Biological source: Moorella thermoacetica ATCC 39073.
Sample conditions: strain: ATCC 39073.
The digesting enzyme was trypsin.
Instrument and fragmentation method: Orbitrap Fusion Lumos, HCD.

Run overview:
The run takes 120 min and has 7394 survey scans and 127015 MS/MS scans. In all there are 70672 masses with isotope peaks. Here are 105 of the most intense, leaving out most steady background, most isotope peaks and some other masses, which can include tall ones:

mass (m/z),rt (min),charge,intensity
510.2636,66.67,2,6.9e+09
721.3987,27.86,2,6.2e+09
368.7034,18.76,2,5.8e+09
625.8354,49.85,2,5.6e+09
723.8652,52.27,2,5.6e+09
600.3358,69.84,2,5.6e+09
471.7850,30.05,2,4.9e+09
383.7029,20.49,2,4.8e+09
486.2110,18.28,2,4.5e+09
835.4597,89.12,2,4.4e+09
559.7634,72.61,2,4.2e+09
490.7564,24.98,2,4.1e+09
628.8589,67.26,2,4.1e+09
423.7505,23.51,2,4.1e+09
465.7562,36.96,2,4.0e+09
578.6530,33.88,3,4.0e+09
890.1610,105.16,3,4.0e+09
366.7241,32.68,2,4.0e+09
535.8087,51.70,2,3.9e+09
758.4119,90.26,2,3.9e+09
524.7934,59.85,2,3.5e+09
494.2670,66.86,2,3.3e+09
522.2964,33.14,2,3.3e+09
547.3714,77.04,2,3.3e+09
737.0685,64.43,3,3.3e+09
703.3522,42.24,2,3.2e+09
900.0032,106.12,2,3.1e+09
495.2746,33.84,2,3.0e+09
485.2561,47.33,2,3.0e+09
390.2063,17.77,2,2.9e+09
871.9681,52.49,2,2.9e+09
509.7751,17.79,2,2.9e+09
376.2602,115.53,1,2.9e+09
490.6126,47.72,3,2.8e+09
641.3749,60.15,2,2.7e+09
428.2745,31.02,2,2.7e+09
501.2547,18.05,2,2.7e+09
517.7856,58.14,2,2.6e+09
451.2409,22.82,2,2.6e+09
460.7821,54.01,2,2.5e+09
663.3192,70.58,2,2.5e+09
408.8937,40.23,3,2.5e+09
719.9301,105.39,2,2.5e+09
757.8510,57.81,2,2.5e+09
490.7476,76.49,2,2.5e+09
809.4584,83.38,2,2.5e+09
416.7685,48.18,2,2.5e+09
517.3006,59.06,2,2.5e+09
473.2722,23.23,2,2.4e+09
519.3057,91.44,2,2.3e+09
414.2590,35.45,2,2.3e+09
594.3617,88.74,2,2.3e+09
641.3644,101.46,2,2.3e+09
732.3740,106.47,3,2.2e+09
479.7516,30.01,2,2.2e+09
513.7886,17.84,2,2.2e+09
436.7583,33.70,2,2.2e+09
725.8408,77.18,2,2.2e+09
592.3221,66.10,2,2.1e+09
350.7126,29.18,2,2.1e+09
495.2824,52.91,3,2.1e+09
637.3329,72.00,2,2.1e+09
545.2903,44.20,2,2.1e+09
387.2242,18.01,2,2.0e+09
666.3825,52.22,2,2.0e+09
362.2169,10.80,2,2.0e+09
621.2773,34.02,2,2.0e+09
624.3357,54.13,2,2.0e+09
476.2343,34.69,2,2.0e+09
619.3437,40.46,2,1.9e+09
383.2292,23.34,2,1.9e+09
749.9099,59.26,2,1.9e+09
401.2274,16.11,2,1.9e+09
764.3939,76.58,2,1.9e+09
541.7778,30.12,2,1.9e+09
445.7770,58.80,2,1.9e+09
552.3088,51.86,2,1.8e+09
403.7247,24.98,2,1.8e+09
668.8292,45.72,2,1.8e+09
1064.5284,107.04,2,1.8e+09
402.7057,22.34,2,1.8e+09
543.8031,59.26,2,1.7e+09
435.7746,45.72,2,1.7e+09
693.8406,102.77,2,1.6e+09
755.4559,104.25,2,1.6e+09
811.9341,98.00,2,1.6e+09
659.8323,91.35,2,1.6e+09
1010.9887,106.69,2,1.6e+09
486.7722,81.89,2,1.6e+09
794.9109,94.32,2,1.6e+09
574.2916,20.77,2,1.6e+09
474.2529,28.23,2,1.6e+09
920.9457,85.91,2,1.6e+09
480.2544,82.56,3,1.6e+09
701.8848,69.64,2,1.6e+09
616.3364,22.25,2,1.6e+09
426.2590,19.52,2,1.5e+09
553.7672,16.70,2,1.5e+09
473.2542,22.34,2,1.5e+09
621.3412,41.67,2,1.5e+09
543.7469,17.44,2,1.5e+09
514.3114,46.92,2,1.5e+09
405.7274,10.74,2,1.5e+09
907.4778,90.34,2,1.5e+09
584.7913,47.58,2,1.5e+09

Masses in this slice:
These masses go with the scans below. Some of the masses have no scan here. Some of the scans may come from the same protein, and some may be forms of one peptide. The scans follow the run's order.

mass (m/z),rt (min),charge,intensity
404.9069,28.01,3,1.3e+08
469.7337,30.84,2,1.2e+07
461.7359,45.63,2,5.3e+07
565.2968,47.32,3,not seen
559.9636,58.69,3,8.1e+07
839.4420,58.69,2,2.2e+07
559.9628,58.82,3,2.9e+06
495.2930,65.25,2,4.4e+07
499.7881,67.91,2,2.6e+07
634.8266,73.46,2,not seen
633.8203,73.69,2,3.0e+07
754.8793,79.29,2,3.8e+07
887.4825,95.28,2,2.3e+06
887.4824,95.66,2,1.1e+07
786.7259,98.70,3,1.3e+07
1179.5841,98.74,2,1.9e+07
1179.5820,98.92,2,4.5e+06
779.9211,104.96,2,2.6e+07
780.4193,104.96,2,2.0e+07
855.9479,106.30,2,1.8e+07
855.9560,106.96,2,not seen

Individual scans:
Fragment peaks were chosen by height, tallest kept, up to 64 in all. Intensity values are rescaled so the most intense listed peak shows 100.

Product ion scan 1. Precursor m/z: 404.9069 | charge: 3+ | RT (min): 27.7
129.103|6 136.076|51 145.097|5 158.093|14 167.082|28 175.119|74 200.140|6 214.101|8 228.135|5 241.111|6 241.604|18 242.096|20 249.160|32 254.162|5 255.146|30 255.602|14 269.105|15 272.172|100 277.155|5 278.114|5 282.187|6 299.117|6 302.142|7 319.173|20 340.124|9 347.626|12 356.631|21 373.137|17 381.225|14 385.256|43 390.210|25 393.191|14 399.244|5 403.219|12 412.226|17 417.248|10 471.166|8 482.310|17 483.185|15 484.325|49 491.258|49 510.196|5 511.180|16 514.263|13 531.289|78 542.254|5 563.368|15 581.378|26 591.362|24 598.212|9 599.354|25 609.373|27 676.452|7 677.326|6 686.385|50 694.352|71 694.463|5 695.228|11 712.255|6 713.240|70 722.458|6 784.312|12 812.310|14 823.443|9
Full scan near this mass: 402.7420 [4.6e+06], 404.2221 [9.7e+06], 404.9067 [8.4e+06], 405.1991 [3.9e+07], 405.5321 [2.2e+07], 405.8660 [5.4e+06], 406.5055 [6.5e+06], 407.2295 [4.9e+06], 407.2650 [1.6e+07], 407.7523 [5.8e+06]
Labelled peaks: 158.093 y(1)-NH3, 175.119 y(1), 319.173 y(3), 381.225 b(3)-H2O, 390.210 y(4), 491.258 y(5), 581.378 a(5), 591.362 b(5)-H2O, 609.373 b(5), 694.463 a(6), 722.458 b(6)
Putative peptide: EIRPIITASGR
Est. probability: 0.99
Protein: 3-deoxy-D-arabinoheptulosonate-7-phosphate synthase (Moth_1335, Q2RIU1)
Further peaks fit a co-eluting peptide: QMMHSDVLPR/3 at m/z 405.20, with 272.172 y(2), 385.256 y(3), 484.325 y(4), 599.354 y(5), 686.385 y(6), 823.443 y(7)

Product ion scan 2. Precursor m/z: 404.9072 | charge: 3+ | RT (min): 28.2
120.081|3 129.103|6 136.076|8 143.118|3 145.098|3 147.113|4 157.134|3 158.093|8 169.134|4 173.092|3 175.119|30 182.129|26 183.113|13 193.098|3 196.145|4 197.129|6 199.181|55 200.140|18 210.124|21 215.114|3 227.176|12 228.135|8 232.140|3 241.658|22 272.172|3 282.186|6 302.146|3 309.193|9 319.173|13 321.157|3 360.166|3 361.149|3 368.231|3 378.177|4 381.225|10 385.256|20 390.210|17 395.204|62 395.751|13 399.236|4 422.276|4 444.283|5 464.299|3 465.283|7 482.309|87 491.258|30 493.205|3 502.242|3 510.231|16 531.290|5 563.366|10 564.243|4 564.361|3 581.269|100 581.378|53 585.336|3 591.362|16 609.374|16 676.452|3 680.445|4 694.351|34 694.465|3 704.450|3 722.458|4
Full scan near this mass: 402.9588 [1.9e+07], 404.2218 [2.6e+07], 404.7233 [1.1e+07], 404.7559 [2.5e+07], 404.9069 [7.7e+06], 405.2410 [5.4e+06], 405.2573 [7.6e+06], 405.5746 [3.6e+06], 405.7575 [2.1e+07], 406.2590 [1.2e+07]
Same precursor as scan 1 and at about the same time. Recurring here: that scan's b(5), b(6), y(1), y(3), y(4) and y(5).
Labelled peaks: 158.093 y(1)-NH3, 175.119 y(1), 215.114 y(2)-NH3, 232.140 y(2), 302.146 y(3)-NH3, 319.173 y(3), 381.225 b(3)-H2O, 390.210 y(4), 399.236 b(3), 491.258 y(5), 591.362 b(5)-H2O, 609.374 b(5), 694.465 a(6), 704.450 b(6)-H2O, 722.458 b(6)
Putative peptide: EIRPIITASGR
Est. probability: 0.99
Protein: 3-deoxy-D-arabinoheptulosonate-7-phosphate synthase (Moth_1335, Q2RIU1)
Further peaks fit a co-eluting peptide: QVVPPLR/2 at m/z 404.76, with 228.135 b(2), 385.256 y(3), 482.309 y(4), 581.378 y(5), 680.445 y(6)

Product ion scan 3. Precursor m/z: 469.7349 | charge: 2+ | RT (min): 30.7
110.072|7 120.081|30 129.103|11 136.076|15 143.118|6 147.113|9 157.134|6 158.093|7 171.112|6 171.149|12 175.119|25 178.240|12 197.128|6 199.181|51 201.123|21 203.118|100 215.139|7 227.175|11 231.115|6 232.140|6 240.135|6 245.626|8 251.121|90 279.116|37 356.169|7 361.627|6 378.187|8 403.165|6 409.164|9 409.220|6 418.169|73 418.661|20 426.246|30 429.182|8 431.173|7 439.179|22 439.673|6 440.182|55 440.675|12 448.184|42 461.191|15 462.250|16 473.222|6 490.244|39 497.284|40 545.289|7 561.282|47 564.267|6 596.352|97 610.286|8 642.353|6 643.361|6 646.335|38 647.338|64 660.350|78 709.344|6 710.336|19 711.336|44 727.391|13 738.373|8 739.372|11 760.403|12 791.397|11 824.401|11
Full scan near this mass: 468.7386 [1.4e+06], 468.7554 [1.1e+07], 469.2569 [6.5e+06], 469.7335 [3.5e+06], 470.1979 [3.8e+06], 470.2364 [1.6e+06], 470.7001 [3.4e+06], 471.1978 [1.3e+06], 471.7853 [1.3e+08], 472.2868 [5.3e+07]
Labelled peaks: 120.081 imm F, 158.093 y(1)-NH3, 175.119 y(1), 245.626 y(4)++, 251.121 a(2), 279.116 b(2), 378.187 b(3), 426.246 y(4)-CH4SO, 473.222 y(4)-NH3, 490.244 y(4), 497.284 y(5)-CH4SO, 561.282 y(5), 596.352 y(6)-CH4SO, 660.350 y(6), 727.391 y(7)-CH4SO, 791.397 y(7)
Putative peptide: FMVAPM(ox)AR
Est. probability: 0.99
Protein: 3-deoxy-D-arabinoheptulosonate-7-phosphate synthase (Moth_1335, Q2RIU1)

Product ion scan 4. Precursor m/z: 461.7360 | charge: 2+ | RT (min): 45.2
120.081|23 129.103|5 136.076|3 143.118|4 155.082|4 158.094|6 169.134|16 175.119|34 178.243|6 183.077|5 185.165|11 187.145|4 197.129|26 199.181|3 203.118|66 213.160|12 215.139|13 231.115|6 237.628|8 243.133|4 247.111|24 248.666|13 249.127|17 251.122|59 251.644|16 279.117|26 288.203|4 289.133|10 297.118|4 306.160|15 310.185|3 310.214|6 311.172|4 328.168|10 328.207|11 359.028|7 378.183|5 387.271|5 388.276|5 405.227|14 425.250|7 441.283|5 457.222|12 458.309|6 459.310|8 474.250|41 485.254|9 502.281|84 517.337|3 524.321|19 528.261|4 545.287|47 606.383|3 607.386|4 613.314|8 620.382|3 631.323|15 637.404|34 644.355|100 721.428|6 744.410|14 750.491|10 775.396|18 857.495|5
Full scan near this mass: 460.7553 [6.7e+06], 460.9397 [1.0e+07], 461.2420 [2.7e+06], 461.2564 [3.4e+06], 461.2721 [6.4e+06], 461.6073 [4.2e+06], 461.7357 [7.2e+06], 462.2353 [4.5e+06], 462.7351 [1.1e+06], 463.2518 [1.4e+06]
Relative to scan 3, this peptide measures about 16.00 Da lighter. The peaks in common include that scan's b(2), b(3) and y(1). Shifted by that mass, divided by the ion's charge: scan 3's y(4) to 474.250, y(4)++ to 237.628, y(5) to 545.287, y(6) to 644.355, y(7) to 775.396.
Labelled peaks: 120.081 imm F, 158.094 y(1)-NH3, 175.119 y(1), 237.628 y(4)++, 251.122 a(2), 279.117 b(2), 378.183 b(3), 457.222 y(4)-NH3, 474.250 y(4), 528.261 b(5)-H2O, 545.287 y(5), 644.355 y(6), 775.396 y(7)
Putative peptide: FMVAPMAR
Est. probability: 0.95
Protein: 3-deoxy-D-arabinoheptulosonate-7-phosphate synthase (Moth_1335, Q2RIU1)
Further peaks fit a co-eluting peptide: KAQPVLLEPVMR/3 at m/z 460.94, with 306.160 y(2), 405.227 y(3), 425.250 b(4), 502.281 y(4), 524.321 b(5), 631.323 y(5), 637.404 b(6), 744.410 y(6), 750.491 b(7), 857.495 y(7)

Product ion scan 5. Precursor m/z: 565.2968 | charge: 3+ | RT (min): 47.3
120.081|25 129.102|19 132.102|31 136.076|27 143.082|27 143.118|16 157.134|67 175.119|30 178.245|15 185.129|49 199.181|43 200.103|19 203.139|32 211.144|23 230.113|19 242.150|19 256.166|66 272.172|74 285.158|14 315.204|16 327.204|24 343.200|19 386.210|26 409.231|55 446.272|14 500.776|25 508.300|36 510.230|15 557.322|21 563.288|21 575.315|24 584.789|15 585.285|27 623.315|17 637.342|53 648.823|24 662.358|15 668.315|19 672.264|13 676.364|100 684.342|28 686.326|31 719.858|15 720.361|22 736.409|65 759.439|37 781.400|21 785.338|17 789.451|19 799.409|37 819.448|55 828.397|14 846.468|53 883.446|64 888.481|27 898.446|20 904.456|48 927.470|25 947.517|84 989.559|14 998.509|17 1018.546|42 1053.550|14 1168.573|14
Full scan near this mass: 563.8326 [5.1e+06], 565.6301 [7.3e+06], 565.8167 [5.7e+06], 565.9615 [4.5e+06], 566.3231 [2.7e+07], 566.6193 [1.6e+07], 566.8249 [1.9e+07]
Labelled peaks: 143.082 b(2), 175.119 y(1), 200.103 AAG internal, 256.166 b(3), 272.172 y(2), 327.204 b(4), 409.231 y(3), 508.300 y(4), 584.789 y(10)++, 623.315 b(8)-H2O, 637.342 y(5), 648.823 y(12)++, 684.342 y(13)++, 719.858 y(14)++, 720.361 y(14)++ 13C, 736.409 y(6), 819.448 y(7)-CH4SO, 883.446 y(7), 989.559 y(9)-CH4SO, 1053.550 y(9), 1168.573 y(10)
Putative peptide: AALAAGADGIM(ox)VEVHPR
Est. probability: 0.99
Protein: 3-deoxy-D-arabinoheptulosonate-7-phosphate synthase (Moth_1335, Q2RIU1)

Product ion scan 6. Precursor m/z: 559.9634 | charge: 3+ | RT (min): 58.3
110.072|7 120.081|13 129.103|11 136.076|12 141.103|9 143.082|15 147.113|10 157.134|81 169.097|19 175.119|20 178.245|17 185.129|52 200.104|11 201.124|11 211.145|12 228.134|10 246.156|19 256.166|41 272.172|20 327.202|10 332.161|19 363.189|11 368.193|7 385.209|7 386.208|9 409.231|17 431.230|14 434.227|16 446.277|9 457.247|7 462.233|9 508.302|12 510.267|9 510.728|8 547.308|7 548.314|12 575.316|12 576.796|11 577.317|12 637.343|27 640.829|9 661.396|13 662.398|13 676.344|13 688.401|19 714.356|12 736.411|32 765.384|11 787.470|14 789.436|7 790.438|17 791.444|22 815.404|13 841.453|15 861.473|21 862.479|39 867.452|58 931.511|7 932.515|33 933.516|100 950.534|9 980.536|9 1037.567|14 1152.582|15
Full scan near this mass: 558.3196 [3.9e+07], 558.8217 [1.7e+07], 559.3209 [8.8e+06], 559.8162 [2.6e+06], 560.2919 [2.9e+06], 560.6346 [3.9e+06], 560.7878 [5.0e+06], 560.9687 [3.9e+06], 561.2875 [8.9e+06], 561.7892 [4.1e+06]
Against scan 5, the neutral mass is about 16.00 Da lighter. Shared peaks include that scan's b(3), b(4), y(1), y(2), y(3), y(4), y(5) and y(6). Moved by the same mass, divided by the ion's charge: that scan's y(7) to 867.452, y(9) to 1037.567, y(10) to 1152.582, y(10)++ to 576.796, y(12)++ to 640.829.
Labelled peaks: 110.072 imm H, 143.082 b(2), 175.119 y(1), 200.104 AAG internal, 256.166 b(3), 272.172 y(2), 327.202 b(4), 409.231 y(3), 434.227 y(7)++, 508.302 y(4), 576.796 y(10)++, 637.343 y(5), 640.829 y(12)++, 676.344 y(13)++, 736.411 y(6), 867.452 y(7), 980.536 y(8), 1037.567 y(9), 1152.582 y(10)
Putative peptide: AALAAGADGIMVEVHPR
Est. probability: 0.99
Protein: 3-deoxy-D-arabinoheptulosonate-7-phosphate synthase (Moth_1335, Q2RIU1)

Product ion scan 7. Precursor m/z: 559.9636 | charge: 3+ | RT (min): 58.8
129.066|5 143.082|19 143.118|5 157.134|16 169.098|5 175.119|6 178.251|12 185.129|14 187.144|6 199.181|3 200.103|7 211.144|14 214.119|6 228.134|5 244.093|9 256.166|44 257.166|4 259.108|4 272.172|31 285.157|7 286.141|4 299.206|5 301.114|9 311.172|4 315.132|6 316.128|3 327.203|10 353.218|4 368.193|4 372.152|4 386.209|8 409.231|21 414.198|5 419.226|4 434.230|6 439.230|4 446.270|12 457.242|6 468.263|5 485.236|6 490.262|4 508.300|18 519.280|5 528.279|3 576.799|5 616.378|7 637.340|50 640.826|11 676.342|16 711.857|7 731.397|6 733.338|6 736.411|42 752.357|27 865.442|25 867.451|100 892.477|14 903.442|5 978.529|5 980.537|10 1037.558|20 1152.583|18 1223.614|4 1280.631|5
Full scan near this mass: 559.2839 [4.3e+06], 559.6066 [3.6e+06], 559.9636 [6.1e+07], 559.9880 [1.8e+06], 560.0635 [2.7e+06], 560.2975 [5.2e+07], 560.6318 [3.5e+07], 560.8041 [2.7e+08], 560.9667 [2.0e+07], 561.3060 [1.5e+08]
The same precursor as scan 6 and at about the same time. Recurring here: scan 6's y(7), y(7)++, y(8), y(9), y(10), y(10)++, y(12)++ and y(13)++.
Labelled peaks: 129.066 AG internal, 143.082 b(2), 157.134 AL-CO internal, 175.119 y(1), 185.129 AL internal, 200.103 AAG internal, 244.093 GAD internal, 256.166 b(3), 272.172 y(2), 286.141 DGI internal, 299.206 a(4), 301.114 GADG internal, 315.132 AGAD internal, 327.203 b(4), 409.231 y(3), 434.230 y(7)++, 508.300 y(4), 519.280 y(9)++, 576.799 y(10)++, 637.340 y(5), 640.826 y(12)++, 676.342 y(13)++, 711.857 y(14)++, 736.411 y(6), 867.451 y(7), 980.537 y(8), 1037.558 y(9), 1152.583 y(10), 1223.614 y(11), 1280.631 y(12)
Putative peptide: AALAAGADGIMVEVHPR
Est. probability: 0.99
Protein: 3-deoxy-D-arabinoheptulosonate-7-phosphate synthase (Moth_1335, Q2RIU1)

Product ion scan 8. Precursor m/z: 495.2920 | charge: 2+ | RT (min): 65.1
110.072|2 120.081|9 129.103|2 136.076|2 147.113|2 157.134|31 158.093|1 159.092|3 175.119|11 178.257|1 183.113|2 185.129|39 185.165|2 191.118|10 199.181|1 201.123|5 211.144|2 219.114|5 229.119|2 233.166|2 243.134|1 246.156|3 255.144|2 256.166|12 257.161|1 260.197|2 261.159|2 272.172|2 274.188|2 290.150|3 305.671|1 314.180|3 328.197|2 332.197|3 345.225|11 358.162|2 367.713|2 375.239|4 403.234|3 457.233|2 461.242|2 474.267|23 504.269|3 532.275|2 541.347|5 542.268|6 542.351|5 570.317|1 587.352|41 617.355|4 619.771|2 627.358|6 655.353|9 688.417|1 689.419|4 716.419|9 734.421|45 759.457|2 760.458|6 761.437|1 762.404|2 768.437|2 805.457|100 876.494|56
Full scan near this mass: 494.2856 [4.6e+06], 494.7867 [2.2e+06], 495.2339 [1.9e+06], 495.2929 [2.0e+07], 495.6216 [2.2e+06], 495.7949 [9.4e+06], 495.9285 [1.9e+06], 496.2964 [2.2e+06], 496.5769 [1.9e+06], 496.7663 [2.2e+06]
Labelled peaks: 120.081 imm F, 157.134 a(2), 158.093 y(1)-NH3, 175.119 y(1), 185.129 b(2), 191.118 AF-CO internal, 219.114 AF internal, 233.166 FL-CO internal, 243.134 LE internal, 256.166 b(3), 257.161 y(2)-NH3, 261.159 FL internal, 274.188 y(2), 290.150 AAF internal, 328.197 y(3)-NH3, 332.197 AFL internal, 345.225 y(3), 367.713 y(6)++, 375.239 a(4), 403.234 b(4), 461.242 AFLE internal, 474.267 y(4), 587.352 y(5), 734.421 y(6), 805.457 y(7), 876.494 y(8)
Putative peptide: IAAFLEAVR
Est. probability: 0.99
Protein: N-(5'-phosphoribosyl)anthranilate isomerase (trpF, Q2RIT8)

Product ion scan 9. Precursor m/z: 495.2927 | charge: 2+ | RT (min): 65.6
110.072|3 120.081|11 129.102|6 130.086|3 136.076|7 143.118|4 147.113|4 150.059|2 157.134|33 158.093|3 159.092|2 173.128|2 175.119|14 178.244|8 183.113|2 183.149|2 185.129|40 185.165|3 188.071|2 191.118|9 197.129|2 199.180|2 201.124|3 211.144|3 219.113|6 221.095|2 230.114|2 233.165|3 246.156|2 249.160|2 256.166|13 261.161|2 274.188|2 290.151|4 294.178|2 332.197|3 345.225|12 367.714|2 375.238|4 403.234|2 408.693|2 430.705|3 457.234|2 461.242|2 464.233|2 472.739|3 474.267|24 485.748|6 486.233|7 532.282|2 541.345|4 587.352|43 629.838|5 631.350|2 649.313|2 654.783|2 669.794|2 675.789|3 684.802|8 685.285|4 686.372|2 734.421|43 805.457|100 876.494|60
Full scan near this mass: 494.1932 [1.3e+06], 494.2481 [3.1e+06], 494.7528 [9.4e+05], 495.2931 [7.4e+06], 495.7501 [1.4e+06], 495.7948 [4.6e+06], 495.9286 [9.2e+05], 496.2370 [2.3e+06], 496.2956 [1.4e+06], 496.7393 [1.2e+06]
The same precursor as scan 8. Shared peaks include that scan's y(2), y(3), y(4), y(5), y(6), y(6)++, y(7) and y(8).
Labelled peaks: 120.081 imm F, 157.134 a(2), 158.093 y(1)-NH3, 175.119 y(1), 185.129 b(2), 191.118 AF-CO internal, 219.113 AF internal, 233.165 FL-CO internal, 256.166 b(3), 261.161 FL internal, 274.188 y(2), 290.151 AAF internal, 294.178 y(5)++, 332.197 AFL internal, 345.225 y(3), 367.714 y(6)++, 375.238 a(4), 403.234 b(4), 461.242 AFLE internal, 474.267 y(4), 587.352 y(5), 734.421 y(6), 805.457 y(7), 876.494 y(8)
Putative peptide: IAAFLEAVR
Est. probability: 0.99
Protein: N-(5'-phosphoribosyl)anthranilate isomerase (trpF, Q2RIT8)

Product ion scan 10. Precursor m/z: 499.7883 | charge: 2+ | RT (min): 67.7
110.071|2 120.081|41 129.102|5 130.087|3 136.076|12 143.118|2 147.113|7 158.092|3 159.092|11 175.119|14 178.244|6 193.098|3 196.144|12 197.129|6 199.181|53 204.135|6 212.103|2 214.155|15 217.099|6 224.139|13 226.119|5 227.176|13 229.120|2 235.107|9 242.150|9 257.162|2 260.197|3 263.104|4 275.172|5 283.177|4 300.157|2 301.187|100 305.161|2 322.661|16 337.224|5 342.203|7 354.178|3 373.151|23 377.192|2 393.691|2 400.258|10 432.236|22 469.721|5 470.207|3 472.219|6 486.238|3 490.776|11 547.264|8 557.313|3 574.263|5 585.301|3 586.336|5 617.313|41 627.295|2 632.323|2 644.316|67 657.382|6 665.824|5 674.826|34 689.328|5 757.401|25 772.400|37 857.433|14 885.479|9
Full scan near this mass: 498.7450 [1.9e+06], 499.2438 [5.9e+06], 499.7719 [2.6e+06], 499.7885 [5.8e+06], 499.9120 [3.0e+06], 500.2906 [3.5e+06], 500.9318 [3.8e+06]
Labelled peaks: 129.102 y(1)-H2O, 130.087 y(1)-NH3, 147.113 y(1), 159.092 imm W, 199.181 a(2), 204.135 y(2), 227.176 b(2), 283.177 y(3)-H2O, 300.157 LDA internal, 301.187 y(3), 342.203 b(3), 373.151 DAW internal, 400.258 y(4), 472.219 DAWV internal, 486.238 LDAW internal, 586.336 y(5), 772.400 y(7), 885.479 y(8)
Putative peptide: LLDAWVPGK
Est. probability: 0.99
Protein: N-(5'-phosphoribosyl)anthranilate isomerase (trpF, Q2RIT8)

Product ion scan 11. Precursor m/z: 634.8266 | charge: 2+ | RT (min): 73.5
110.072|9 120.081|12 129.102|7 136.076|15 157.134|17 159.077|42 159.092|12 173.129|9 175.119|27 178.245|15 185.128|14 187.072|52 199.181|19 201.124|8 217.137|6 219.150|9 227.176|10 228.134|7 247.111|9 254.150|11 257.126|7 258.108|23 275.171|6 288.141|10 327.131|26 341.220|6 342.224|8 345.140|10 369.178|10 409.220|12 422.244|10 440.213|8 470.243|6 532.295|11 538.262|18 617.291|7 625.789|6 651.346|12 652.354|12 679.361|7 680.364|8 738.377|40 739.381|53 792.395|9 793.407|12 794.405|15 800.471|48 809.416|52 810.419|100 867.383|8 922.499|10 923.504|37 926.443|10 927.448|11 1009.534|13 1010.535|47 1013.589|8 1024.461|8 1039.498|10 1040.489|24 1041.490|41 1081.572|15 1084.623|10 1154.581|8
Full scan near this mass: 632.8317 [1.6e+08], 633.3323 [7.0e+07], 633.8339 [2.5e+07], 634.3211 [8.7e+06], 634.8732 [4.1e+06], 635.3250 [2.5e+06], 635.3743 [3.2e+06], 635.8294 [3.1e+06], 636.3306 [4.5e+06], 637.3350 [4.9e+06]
Labelled peaks: 136.076 imm Y, 159.077 a(2), 175.119 y(1), 187.072 b(2), 258.108 b(3), 327.131 b(4)-H2O, 345.140 b(4), 409.220 y(3), 440.213 b(5)-H2O, 538.262 y(4), 651.346 y(5), 652.354 y(5) 13C, 738.377 y(6), 739.381 y(6) 13C, 792.395 y(7)-NH3, 809.416 y(7), 810.419 y(7) 13C, 922.499 y(8), 923.504 y(8) 13C, 1009.534 y(9), 1010.535 y(9) 13C
Putative peptide: DAASLASLEAYR isolated at M+2
Est. probability: 0.99
Protein: N-(5'-phosphoribosyl)anthranilate isomerase (trpF, Q2RIT8)

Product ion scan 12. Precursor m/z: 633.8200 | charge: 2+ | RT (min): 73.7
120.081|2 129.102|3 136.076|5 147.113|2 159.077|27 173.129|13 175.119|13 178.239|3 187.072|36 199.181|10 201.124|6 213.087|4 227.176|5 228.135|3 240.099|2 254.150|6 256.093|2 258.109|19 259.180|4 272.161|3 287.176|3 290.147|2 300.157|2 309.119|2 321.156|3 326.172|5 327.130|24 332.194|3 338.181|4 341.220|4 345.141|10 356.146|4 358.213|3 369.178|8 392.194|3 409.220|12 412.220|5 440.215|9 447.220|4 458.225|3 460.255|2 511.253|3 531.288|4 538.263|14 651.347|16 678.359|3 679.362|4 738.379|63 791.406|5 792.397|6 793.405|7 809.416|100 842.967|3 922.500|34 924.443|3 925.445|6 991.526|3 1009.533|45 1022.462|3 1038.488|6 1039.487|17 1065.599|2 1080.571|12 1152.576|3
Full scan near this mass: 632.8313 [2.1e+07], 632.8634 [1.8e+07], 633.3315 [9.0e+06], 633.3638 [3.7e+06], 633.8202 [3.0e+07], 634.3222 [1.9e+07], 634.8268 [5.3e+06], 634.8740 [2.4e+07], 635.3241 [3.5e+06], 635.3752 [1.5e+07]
Labelled peaks: 136.076 imm Y, 159.077 a(2), 173.129 SL-CO internal, 175.119 y(1), 187.072 b(2), 201.124 SL internal, 240.099 b(3)-H2O, 254.150 ASL-H2O internal, 258.109 b(3), 272.161 ASL internal, 321.156 y(2)-NH3, 327.130 b(4)-H2O, 338.181 y(2), 345.141 b(4), 392.194 y(3)-NH3, 409.220 y(3), 440.215 b(5)-H2O, 458.225 b(5), 511.253 b(6)-H2O, 538.263 y(4), 651.347 y(5), 738.379 y(6), 791.406 y(7)-H2O, 792.397 y(7)-NH3, 809.416 y(7), 922.500 y(8), 991.526 y(9)-H2O, 1009.533 y(9), 1080.571 y(10)
Putative peptide: DAASLASLEAYR
Est. probability: 0.99
Protein: N-(5'-phosphoribosyl)anthranilate isomerase (trpF, Q2RIT8)
Further peaks fit a co-eluting peptide: ILNMNFAAVDR/2 at m/z 632.33, with 227.176 b(2), 290.147 y(2), 341.220 b(3), 460.255 y(4), 531.288 y(5), 678.359 y(6)

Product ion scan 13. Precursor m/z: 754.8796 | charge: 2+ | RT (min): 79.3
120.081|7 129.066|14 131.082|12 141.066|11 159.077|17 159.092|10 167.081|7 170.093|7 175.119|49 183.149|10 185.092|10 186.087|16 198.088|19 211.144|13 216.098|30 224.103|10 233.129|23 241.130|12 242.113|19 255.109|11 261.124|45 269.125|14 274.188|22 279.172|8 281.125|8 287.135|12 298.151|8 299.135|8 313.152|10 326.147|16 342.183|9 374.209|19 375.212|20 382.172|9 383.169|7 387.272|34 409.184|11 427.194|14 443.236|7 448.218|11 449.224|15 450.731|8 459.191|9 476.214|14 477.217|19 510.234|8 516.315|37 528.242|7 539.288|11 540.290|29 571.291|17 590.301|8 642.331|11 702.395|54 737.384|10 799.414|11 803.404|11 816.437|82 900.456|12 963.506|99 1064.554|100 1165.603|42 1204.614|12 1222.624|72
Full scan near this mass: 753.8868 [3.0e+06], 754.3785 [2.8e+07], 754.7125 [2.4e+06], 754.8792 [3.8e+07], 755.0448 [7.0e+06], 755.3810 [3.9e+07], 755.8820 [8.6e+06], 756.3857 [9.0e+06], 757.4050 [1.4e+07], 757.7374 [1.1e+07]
Labelled peaks: 120.081 imm F, 129.066 b(2), 131.082 GT-CO internal, 141.066 GT-H2O internal, 159.077 GT internal, 159.092 imm W, 175.119 y(1), 186.087 b(3), 198.088 GGT-H2O internal, 216.098 GGT internal, 269.125 b(4)-H2O, 274.188 y(2), 287.135 b(4), 326.147 b(5)-H2O, 387.272 y(3), 427.194 b(6)-H2O, 516.315 y(4), 528.242 b(7)-H2O, 702.395 y(5), 799.414 y(6)-NH3, 816.437 y(6), 963.506 y(7), 1064.554 y(8), 1165.603 y(9), 1204.614 y(10)-H2O, 1222.624 y(10)
Putative peptide: AGGTGTTFNWELVR
Est. probability: 0.99
Protein: N-(5'-phosphoribosyl)anthranilate isomerase (trpF, Q2RIT8)

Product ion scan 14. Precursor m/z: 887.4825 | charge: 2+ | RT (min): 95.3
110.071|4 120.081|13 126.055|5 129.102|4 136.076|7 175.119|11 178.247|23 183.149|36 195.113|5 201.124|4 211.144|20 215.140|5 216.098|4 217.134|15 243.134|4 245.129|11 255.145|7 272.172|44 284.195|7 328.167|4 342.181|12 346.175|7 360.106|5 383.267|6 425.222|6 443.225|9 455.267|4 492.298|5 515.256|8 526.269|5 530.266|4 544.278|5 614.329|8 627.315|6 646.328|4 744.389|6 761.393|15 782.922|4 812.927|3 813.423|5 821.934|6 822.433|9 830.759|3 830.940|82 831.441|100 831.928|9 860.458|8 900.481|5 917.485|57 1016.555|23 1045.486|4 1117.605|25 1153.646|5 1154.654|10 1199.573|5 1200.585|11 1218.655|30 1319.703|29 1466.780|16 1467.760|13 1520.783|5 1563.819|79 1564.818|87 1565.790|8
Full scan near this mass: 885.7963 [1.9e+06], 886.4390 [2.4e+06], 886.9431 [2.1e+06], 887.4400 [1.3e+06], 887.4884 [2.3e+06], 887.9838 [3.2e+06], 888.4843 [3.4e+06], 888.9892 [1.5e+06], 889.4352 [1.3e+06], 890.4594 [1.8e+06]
Labelled peaks: 120.081 imm F, 175.119 y(1), 183.149 a(2), 195.113 PP internal, 201.124 TV internal, 211.144 b(2), 217.134 PF-CO internal, 245.129 PF internal, 255.145 y(2)-NH3, 272.172 y(2), 328.167 PFT-H2O internal, 342.181 PPF internal, 346.175 PFT internal, 455.267 b(4), 515.256 y(4), 544.278 PPFTT internal, 614.329 y(5), 761.393 y(6), 821.934 y(15)-H2O++, 822.433 y(15)-NH3++, 830.940 y(15)++, 831.441 y(15)++ 13C, 860.458 y(7), 917.485 y(8), 1016.555 y(9), 1117.605 y(10), 1218.655 y(11), 1319.703 y(12), 1466.780 y(13), 1563.819 y(14), 1564.818 y(14) 13C
Putative peptide: LPPFTTTVGVFVNEPR
Est. probability: 0.99
Protein: N-(5'-phosphoribosyl)anthranilate isomerase (trpF, Q2RIT8)

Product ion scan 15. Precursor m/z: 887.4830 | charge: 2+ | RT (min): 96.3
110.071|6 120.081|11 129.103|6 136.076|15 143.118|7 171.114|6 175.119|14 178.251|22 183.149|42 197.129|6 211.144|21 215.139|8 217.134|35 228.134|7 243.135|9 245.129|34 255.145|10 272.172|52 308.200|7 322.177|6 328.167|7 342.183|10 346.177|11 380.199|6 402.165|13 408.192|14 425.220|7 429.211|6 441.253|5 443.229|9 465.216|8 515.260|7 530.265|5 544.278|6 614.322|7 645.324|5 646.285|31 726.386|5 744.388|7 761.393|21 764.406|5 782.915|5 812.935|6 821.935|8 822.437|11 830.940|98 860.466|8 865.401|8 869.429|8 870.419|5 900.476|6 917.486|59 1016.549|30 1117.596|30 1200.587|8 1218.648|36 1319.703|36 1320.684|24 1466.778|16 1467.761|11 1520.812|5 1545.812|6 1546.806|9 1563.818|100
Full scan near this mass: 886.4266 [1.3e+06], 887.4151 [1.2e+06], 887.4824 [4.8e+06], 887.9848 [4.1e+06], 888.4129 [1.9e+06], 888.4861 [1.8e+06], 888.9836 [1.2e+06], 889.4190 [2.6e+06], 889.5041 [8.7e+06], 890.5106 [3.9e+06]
Same precursor as scan 14. Recurring here: scan 14's y(8), y(9), y(10), y(11), y(12), y(13), y(14) and y(15)++.
Labelled peaks: 120.081 imm F, 175.119 y(1), 183.149 a(2), 211.144 b(2), 217.134 PF-CO internal, 245.129 PF internal, 255.145 y(2)-NH3, 272.172 y(2), 308.200 b(3), 328.167 PFT-H2O internal, 342.183 PPF internal, 346.177 PFT internal, 443.229 PPFT internal, 515.260 y(4), 544.278 PPFTT internal, 614.322 y(5), 645.324 PPFTTT internal, 761.393 y(6), 821.935 y(15)-H2O++, 822.437 y(15)-NH3++, 830.940 y(15)++, 860.466 y(7), 917.486 y(8), 1016.549 y(9), 1117.596 y(10), 1218.648 y(11), 1319.703 y(12), 1466.778 y(13), 1545.812 y(14)-H2O, 1546.806 y(14)-NH3, 1563.818 y(14)
Putative peptide: LPPFTTTVGVFVNEPR
Est. probability: 0.99
Protein: N-(5'-phosphoribosyl)anthranilate isomerase (trpF, Q2RIT8)

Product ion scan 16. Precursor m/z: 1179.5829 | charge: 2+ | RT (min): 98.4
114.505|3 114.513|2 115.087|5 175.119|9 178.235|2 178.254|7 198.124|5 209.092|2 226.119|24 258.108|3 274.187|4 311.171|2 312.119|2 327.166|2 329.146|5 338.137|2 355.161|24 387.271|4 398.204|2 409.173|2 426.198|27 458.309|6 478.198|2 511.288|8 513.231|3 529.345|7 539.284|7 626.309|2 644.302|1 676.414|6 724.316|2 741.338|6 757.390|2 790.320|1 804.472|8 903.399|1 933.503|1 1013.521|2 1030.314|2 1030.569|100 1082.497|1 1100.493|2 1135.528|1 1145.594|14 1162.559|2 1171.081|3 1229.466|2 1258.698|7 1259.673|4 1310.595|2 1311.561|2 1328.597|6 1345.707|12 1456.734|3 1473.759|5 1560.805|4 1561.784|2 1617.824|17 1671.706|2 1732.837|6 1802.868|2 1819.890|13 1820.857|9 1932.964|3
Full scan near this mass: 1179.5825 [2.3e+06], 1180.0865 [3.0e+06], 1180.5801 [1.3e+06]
Labelled peaks: 175.119 y(1), 198.124 a(2), 209.092 b(2)-NH3, 226.119 b(2), 258.108 QE internal, 274.187 y(2), 327.166 a(3), 329.146 QEA internal, 338.137 b(3)-NH3, 355.161 b(3), 387.271 y(3), 398.204 a(4), 409.173 b(4)-NH3, 426.198 b(4), 458.309 y(4), 511.288 a(5), 529.345 y(5), 539.284 b(5), 626.309 b(6), 644.302 PEQFAA internal, 676.414 y(6), 724.316 b(7)-NH3, 741.338 b(7), 804.472 y(7), 1030.569 y(9), 1100.493 b(11), 1145.594 y(10), 1310.595 b(13)-H2O, 1311.561 b(13)-NH3, 1328.597 b(13), 1345.707 y(12), 1456.734 y(13)-NH3, 1473.759 y(13), 1560.805 y(14), 1617.824 y(15), 1732.837 y(16), 1802.868 y(17)-NH3, 1819.890 y(17), 1932.964 y(18)
Putative peptide: PQEALSDGSQSLDPEQFAALVR
Est. probability: 0.99
Protein: 3-deoxy-D-arabinoheptulosonate-7-phosphate synthase (Moth_1335, Q2RIU1)

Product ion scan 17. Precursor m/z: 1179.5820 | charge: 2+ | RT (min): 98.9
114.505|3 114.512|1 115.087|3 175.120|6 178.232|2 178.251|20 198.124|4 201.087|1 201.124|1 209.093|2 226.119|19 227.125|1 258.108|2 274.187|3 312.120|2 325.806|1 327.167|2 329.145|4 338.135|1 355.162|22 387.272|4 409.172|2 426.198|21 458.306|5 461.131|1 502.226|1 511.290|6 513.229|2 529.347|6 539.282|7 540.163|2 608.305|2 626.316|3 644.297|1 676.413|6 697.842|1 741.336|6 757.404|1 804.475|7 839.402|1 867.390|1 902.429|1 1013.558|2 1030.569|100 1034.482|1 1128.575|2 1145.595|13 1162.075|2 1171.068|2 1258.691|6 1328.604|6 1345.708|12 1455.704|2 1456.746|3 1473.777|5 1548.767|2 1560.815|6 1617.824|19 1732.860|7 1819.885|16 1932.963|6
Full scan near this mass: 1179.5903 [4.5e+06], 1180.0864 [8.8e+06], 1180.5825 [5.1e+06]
Same precursor as scan 16. Recurring here: that scan's y(10), y(12), y(13), y(14), y(15), y(16), y(17) and y(18).
Labelled peaks: 175.120 y(1), 198.124 a(2), 201.087 EA internal, 201.124 LS internal, 209.093 b(2)-NH3, 226.119 b(2), 258.108 QE internal, 274.187 y(2), 327.167 a(3), 329.145 QEA internal, 338.135 b(3)-NH3, 355.162 b(3), 387.272 y(3), 409.172 b(4)-NH3, 426.198 b(4), 458.306 y(4), 511.290 a(5), 529.347 y(5), 539.282 b(5), 608.305 b(6)-H2O, 626.316 b(6), 676.413 y(6), 741.336 b(7), 804.475 y(7), 867.390 b(9)-H2O, 1030.569 y(9), 1128.575 y(10)-NH3, 1145.595 y(10), 1171.068 precursor-NH3++, 1258.691 y(11), 1328.604 b(13), 1345.708 y(12), 1456.746 y(13)-NH3, 1473.777 y(13), 1560.815 y(14), 1617.824 y(15), 1732.860 y(16), 1819.885 y(17), 1932.963 y(18)
Putative peptide: PQEALSDGSQSLDPEQFAALVR
Est. probability: 0.99
Protein: 3-deoxy-D-arabinoheptulosonate-7-phosphate synthase (Moth_1335, Q2RIU1)

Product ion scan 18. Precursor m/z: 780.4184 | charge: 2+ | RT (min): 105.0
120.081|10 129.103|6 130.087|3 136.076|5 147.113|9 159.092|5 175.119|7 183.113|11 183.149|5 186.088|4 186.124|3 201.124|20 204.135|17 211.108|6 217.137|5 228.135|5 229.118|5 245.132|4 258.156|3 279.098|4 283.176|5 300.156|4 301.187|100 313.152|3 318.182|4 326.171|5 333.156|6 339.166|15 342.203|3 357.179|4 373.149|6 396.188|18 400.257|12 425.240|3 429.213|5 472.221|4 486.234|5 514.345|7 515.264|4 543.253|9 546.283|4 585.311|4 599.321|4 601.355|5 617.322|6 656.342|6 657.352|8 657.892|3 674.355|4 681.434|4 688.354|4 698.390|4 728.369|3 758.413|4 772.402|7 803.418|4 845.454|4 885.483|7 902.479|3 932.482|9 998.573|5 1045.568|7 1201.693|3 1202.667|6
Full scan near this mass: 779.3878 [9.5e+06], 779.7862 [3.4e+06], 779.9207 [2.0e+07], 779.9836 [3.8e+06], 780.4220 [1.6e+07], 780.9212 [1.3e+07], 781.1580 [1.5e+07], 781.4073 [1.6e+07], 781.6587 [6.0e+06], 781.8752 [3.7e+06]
Labelled peaks: 120.081 imm F, 129.103 y(1)-H2O, 130.087 y(1)-NH3, 147.113 y(1), 159.092 imm W, 186.088 QG internal, 186.124 y(2)-H2O, 201.124 a(2), 204.135 y(2), 211.108 b(2)-H2O, 228.135 VQ internal, 229.118 b(2), 283.176 y(3)-H2O, 300.156 LDA internal, 301.187 y(3), 318.182 GFL internal, 333.156 QGF internal, 339.166 b(3)-H2O, 342.203 LLD internal, 357.179 b(3), 373.149 DAW internal, 396.188 b(4)-H2O, 400.257 y(4), 472.221 DAWV internal, 486.234 LDAW internal, 543.253 b(5)-H2O, 656.342 b(6)-H2O, 657.352 y(12)-NH3++, 674.355 b(6), 772.402 y(7), 885.483 y(8), 902.479 b(8), 998.573 y(9), 1202.667 y(11)
Putative peptide: EVQGFLLDAWVPGK isolated at M+1
Est. probability: 0.99
Protein: N-(5'-phosphoribosyl)anthranilate isomerase (trpF, Q2RIT8)

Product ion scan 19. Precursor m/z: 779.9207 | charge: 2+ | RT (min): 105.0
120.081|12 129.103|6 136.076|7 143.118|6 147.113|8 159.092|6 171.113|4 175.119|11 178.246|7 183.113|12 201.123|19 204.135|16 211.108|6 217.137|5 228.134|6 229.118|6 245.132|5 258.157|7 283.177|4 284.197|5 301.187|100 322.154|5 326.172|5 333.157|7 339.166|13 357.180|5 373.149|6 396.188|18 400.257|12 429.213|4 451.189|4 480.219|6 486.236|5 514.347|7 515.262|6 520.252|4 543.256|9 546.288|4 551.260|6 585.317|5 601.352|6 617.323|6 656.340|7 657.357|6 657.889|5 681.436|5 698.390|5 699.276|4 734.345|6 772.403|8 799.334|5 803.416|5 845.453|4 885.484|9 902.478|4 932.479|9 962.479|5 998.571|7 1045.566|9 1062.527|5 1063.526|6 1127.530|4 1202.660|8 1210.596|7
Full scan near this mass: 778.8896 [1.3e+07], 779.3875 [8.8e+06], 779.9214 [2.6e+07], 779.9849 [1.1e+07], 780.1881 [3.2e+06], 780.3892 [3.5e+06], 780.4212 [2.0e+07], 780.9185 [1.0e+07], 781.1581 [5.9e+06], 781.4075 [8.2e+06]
Compared with scan 10, this peptide measures about 560.26 Da heavier. The peaks in common include that scan's y(1), y(2), y(3), y(4), y(7) and y(8).
Labelled peaks: 120.081 imm F, 129.103 y(1)-H2O, 147.113 y(1), 159.092 imm W, 201.123 a(2), 204.135 y(2), 211.108 b(2)-H2O, 228.134 VQ internal, 229.118 b(2), 283.177 y(3)-H2O, 301.187 y(3), 333.157 QGF internal, 339.166 b(3)-H2O, 357.180 b(3), 373.149 DAW internal, 396.188 b(4)-H2O, 400.257 y(4), 486.236 LDAW internal, 543.256 b(5)-H2O, 656.340 b(6)-H2O, 657.357 y(12)-NH3++, 772.403 y(7), 885.484 y(8), 998.571 y(9), 1202.660 y(11)
Putative peptide: EVQGFLLDAWVPGK
Est. probability: 0.99
Protein: N-(5'-phosphoribosyl)anthranilate isomerase (trpF, Q2RIT8)

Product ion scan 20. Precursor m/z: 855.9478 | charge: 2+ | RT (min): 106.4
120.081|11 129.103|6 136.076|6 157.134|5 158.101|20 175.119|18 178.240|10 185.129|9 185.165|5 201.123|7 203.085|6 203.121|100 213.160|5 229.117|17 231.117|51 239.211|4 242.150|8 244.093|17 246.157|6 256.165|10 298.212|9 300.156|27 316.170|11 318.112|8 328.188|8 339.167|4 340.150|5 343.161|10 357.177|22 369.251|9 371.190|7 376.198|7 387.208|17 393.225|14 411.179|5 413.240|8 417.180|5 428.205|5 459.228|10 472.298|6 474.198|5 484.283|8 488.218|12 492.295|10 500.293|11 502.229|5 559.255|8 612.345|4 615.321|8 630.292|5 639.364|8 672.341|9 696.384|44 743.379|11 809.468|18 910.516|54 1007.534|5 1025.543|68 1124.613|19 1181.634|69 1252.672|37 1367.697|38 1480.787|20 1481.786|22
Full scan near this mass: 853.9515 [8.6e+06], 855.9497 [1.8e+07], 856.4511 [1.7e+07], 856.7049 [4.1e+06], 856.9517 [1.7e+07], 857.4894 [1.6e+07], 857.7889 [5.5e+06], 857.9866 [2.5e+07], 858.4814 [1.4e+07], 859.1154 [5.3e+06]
Labelled peaks: 120.081 imm F, 175.119 y(1), 185.165 VL-CO internal, 201.123 LD-CO internal, 203.121 a(2), 213.160 VL internal, 229.117 LD internal, 231.117 b(2), 244.093 DAG internal, 246.157 y(2), 300.156 LDA internal, 328.188 VLD internal, 343.161 DAGV internal, 357.177 LDAG internal, 376.198 y(3)-NH3, 393.225 y(3), 459.228 b(4), 492.295 y(4), 639.364 y(5), 696.384 y(6), 809.468 y(7), 910.516 y(8), 1007.534 y(9)-H2O, 1025.543 y(9), 1124.613 y(10), 1181.634 y(11), 1252.672 y(12), 1367.697 y(13), 1480.787 y(14), 1481.786 y(14) 13C
Putative peptide: MVLDAGVDTLGFVFAR
Est. probability: 0.99
Protein: N-(5'-phosphoribosyl)anthranilate isomerase (trpF, Q2RIT8)

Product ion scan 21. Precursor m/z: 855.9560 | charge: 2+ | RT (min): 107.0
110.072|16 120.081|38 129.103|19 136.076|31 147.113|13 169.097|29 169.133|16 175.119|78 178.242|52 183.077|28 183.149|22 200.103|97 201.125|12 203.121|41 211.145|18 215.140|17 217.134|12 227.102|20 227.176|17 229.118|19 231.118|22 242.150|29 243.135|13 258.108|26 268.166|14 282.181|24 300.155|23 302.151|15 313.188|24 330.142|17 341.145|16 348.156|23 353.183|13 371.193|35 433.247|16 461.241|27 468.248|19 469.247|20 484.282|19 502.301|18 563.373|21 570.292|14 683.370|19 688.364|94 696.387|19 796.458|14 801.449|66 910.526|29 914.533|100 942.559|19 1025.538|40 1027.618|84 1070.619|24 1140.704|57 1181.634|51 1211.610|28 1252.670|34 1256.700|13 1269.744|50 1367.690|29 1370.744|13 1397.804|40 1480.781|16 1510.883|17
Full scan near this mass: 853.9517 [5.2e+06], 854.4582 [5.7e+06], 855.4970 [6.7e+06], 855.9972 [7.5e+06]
Same precursor as scan 20. The peaks in common include that scan's y(1), y(6), y(8), y(9), y(11), y(12), y(13) and y(14).
Labelled peaks: 120.081 imm F, 175.119 y(1), 203.121 a(2), 231.118 b(2), 300.155 LDA internal, 696.387 y(6), 910.526 y(8), 1025.538 y(9), 1181.634 y(11), 1252.670 y(12), 1367.690 y(13), 1480.781 y(14)
Putative peptide: MVLDAGVDTLGFVFAR
Est. probability: 0.90
Protein: N-(5'-phosphoribosyl)anthranilate isomerase (trpF, Q2RIT8)
Further peaks fit a co-eluting peptide: AQIQELIILGELVDR/2 at m/z 855.50, with 200.103 b(2), 313.188 b(3), 502.301 y(4), 570.292 b(5), 683.370 b(6), 688.364 y(6), 796.458 b(7), 801.449 y(7), 914.533 y(8), 1027.618 y(9), 1140.704 y(10), 1269.744 y(11), 1397.804 y(12), 1510.883 y(13)

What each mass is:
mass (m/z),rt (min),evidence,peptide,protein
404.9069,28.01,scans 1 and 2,EIRPIITASGR,3-deoxy-D-arabinoheptulosonate-7-phosphate synthase (Q2RIU1)
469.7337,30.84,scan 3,FMVAPM(ox)AR,3-deoxy-D-arabinoheptulosonate-7-phosphate synthase (Q2RIU1)
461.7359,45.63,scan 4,FMVAPMAR,3-deoxy-D-arabinoheptulosonate-7-phosphate synthase (Q2RIU1)
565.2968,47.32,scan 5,AALAAGADGIM(ox)VEVHPR,3-deoxy-D-arabinoheptulosonate-7-phosphate synthase (Q2RIU1)
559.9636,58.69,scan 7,AALAAGADGIMVEVHPR,3-deoxy-D-arabinoheptulosonate-7-phosphate synthase (Q2RIU1)
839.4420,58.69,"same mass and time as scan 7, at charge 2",AALAAGADGIMVEVHPR,3-deoxy-D-arabinoheptulosonate-7-phosphate synthase (Q2RIU1)
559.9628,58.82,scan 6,AALAAGADGIMVEVHPR,3-deoxy-D-arabinoheptulosonate-7-phosphate synthase (Q2RIU1)
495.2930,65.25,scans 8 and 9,IAAFLEAVR,trpF
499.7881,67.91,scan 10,LLDAWVPGK,trpF
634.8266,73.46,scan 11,DAASLASLEAYR isolated at M+2,trpF
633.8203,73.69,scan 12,DAASLASLEAYR,trpF
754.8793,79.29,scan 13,AGGTGTTFNWELVR,trpF
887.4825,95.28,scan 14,LPPFTTTVGVFVNEPR,trpF
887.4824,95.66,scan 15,LPPFTTTVGVFVNEPR,trpF
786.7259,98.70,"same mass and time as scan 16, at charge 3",PQEALSDGSQSLDPEQFAALVR,3-deoxy-D-arabinoheptulosonate-7-phosphate synthase (Q2RIU1)
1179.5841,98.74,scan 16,PQEALSDGSQSLDPEQFAALVR,3-deoxy-D-arabinoheptulosonate-7-phosphate synthase (Q2RIU1)
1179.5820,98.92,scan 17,PQEALSDGSQSLDPEQFAALVR,3-deoxy-D-arabinoheptulosonate-7-phosphate synthase (Q2RIU1)
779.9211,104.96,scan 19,EVQGFLLDAWVPGK,trpF
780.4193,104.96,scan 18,EVQGFLLDAWVPGK isolated at M+1,trpF
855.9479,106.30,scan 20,MVLDAGVDTLGFVFAR,trpF
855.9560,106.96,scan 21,MVLDAGVDTLGFVFAR,trpF

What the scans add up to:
- Scans 1, 2, 3, 4, 5, 6, 7, 16 and 17: 4 peptides of 3-deoxy-D-arabinoheptulosonate-7-phosphate synthase (Moth_1335, Q2RIU1). These scans cover residues 278-335 of its 342 residues.
- Scans 8, 9, 10, 11, 12, 13, 14, 15, 18, 19, 20 and 21: 7 peptides of N-(5'-phosphoribosyl)anthranilate isomerase (trpF, Q2RIT8). These scans cover residues 17-32, 49-64, 105-144 and 193-201 of its 223 residues.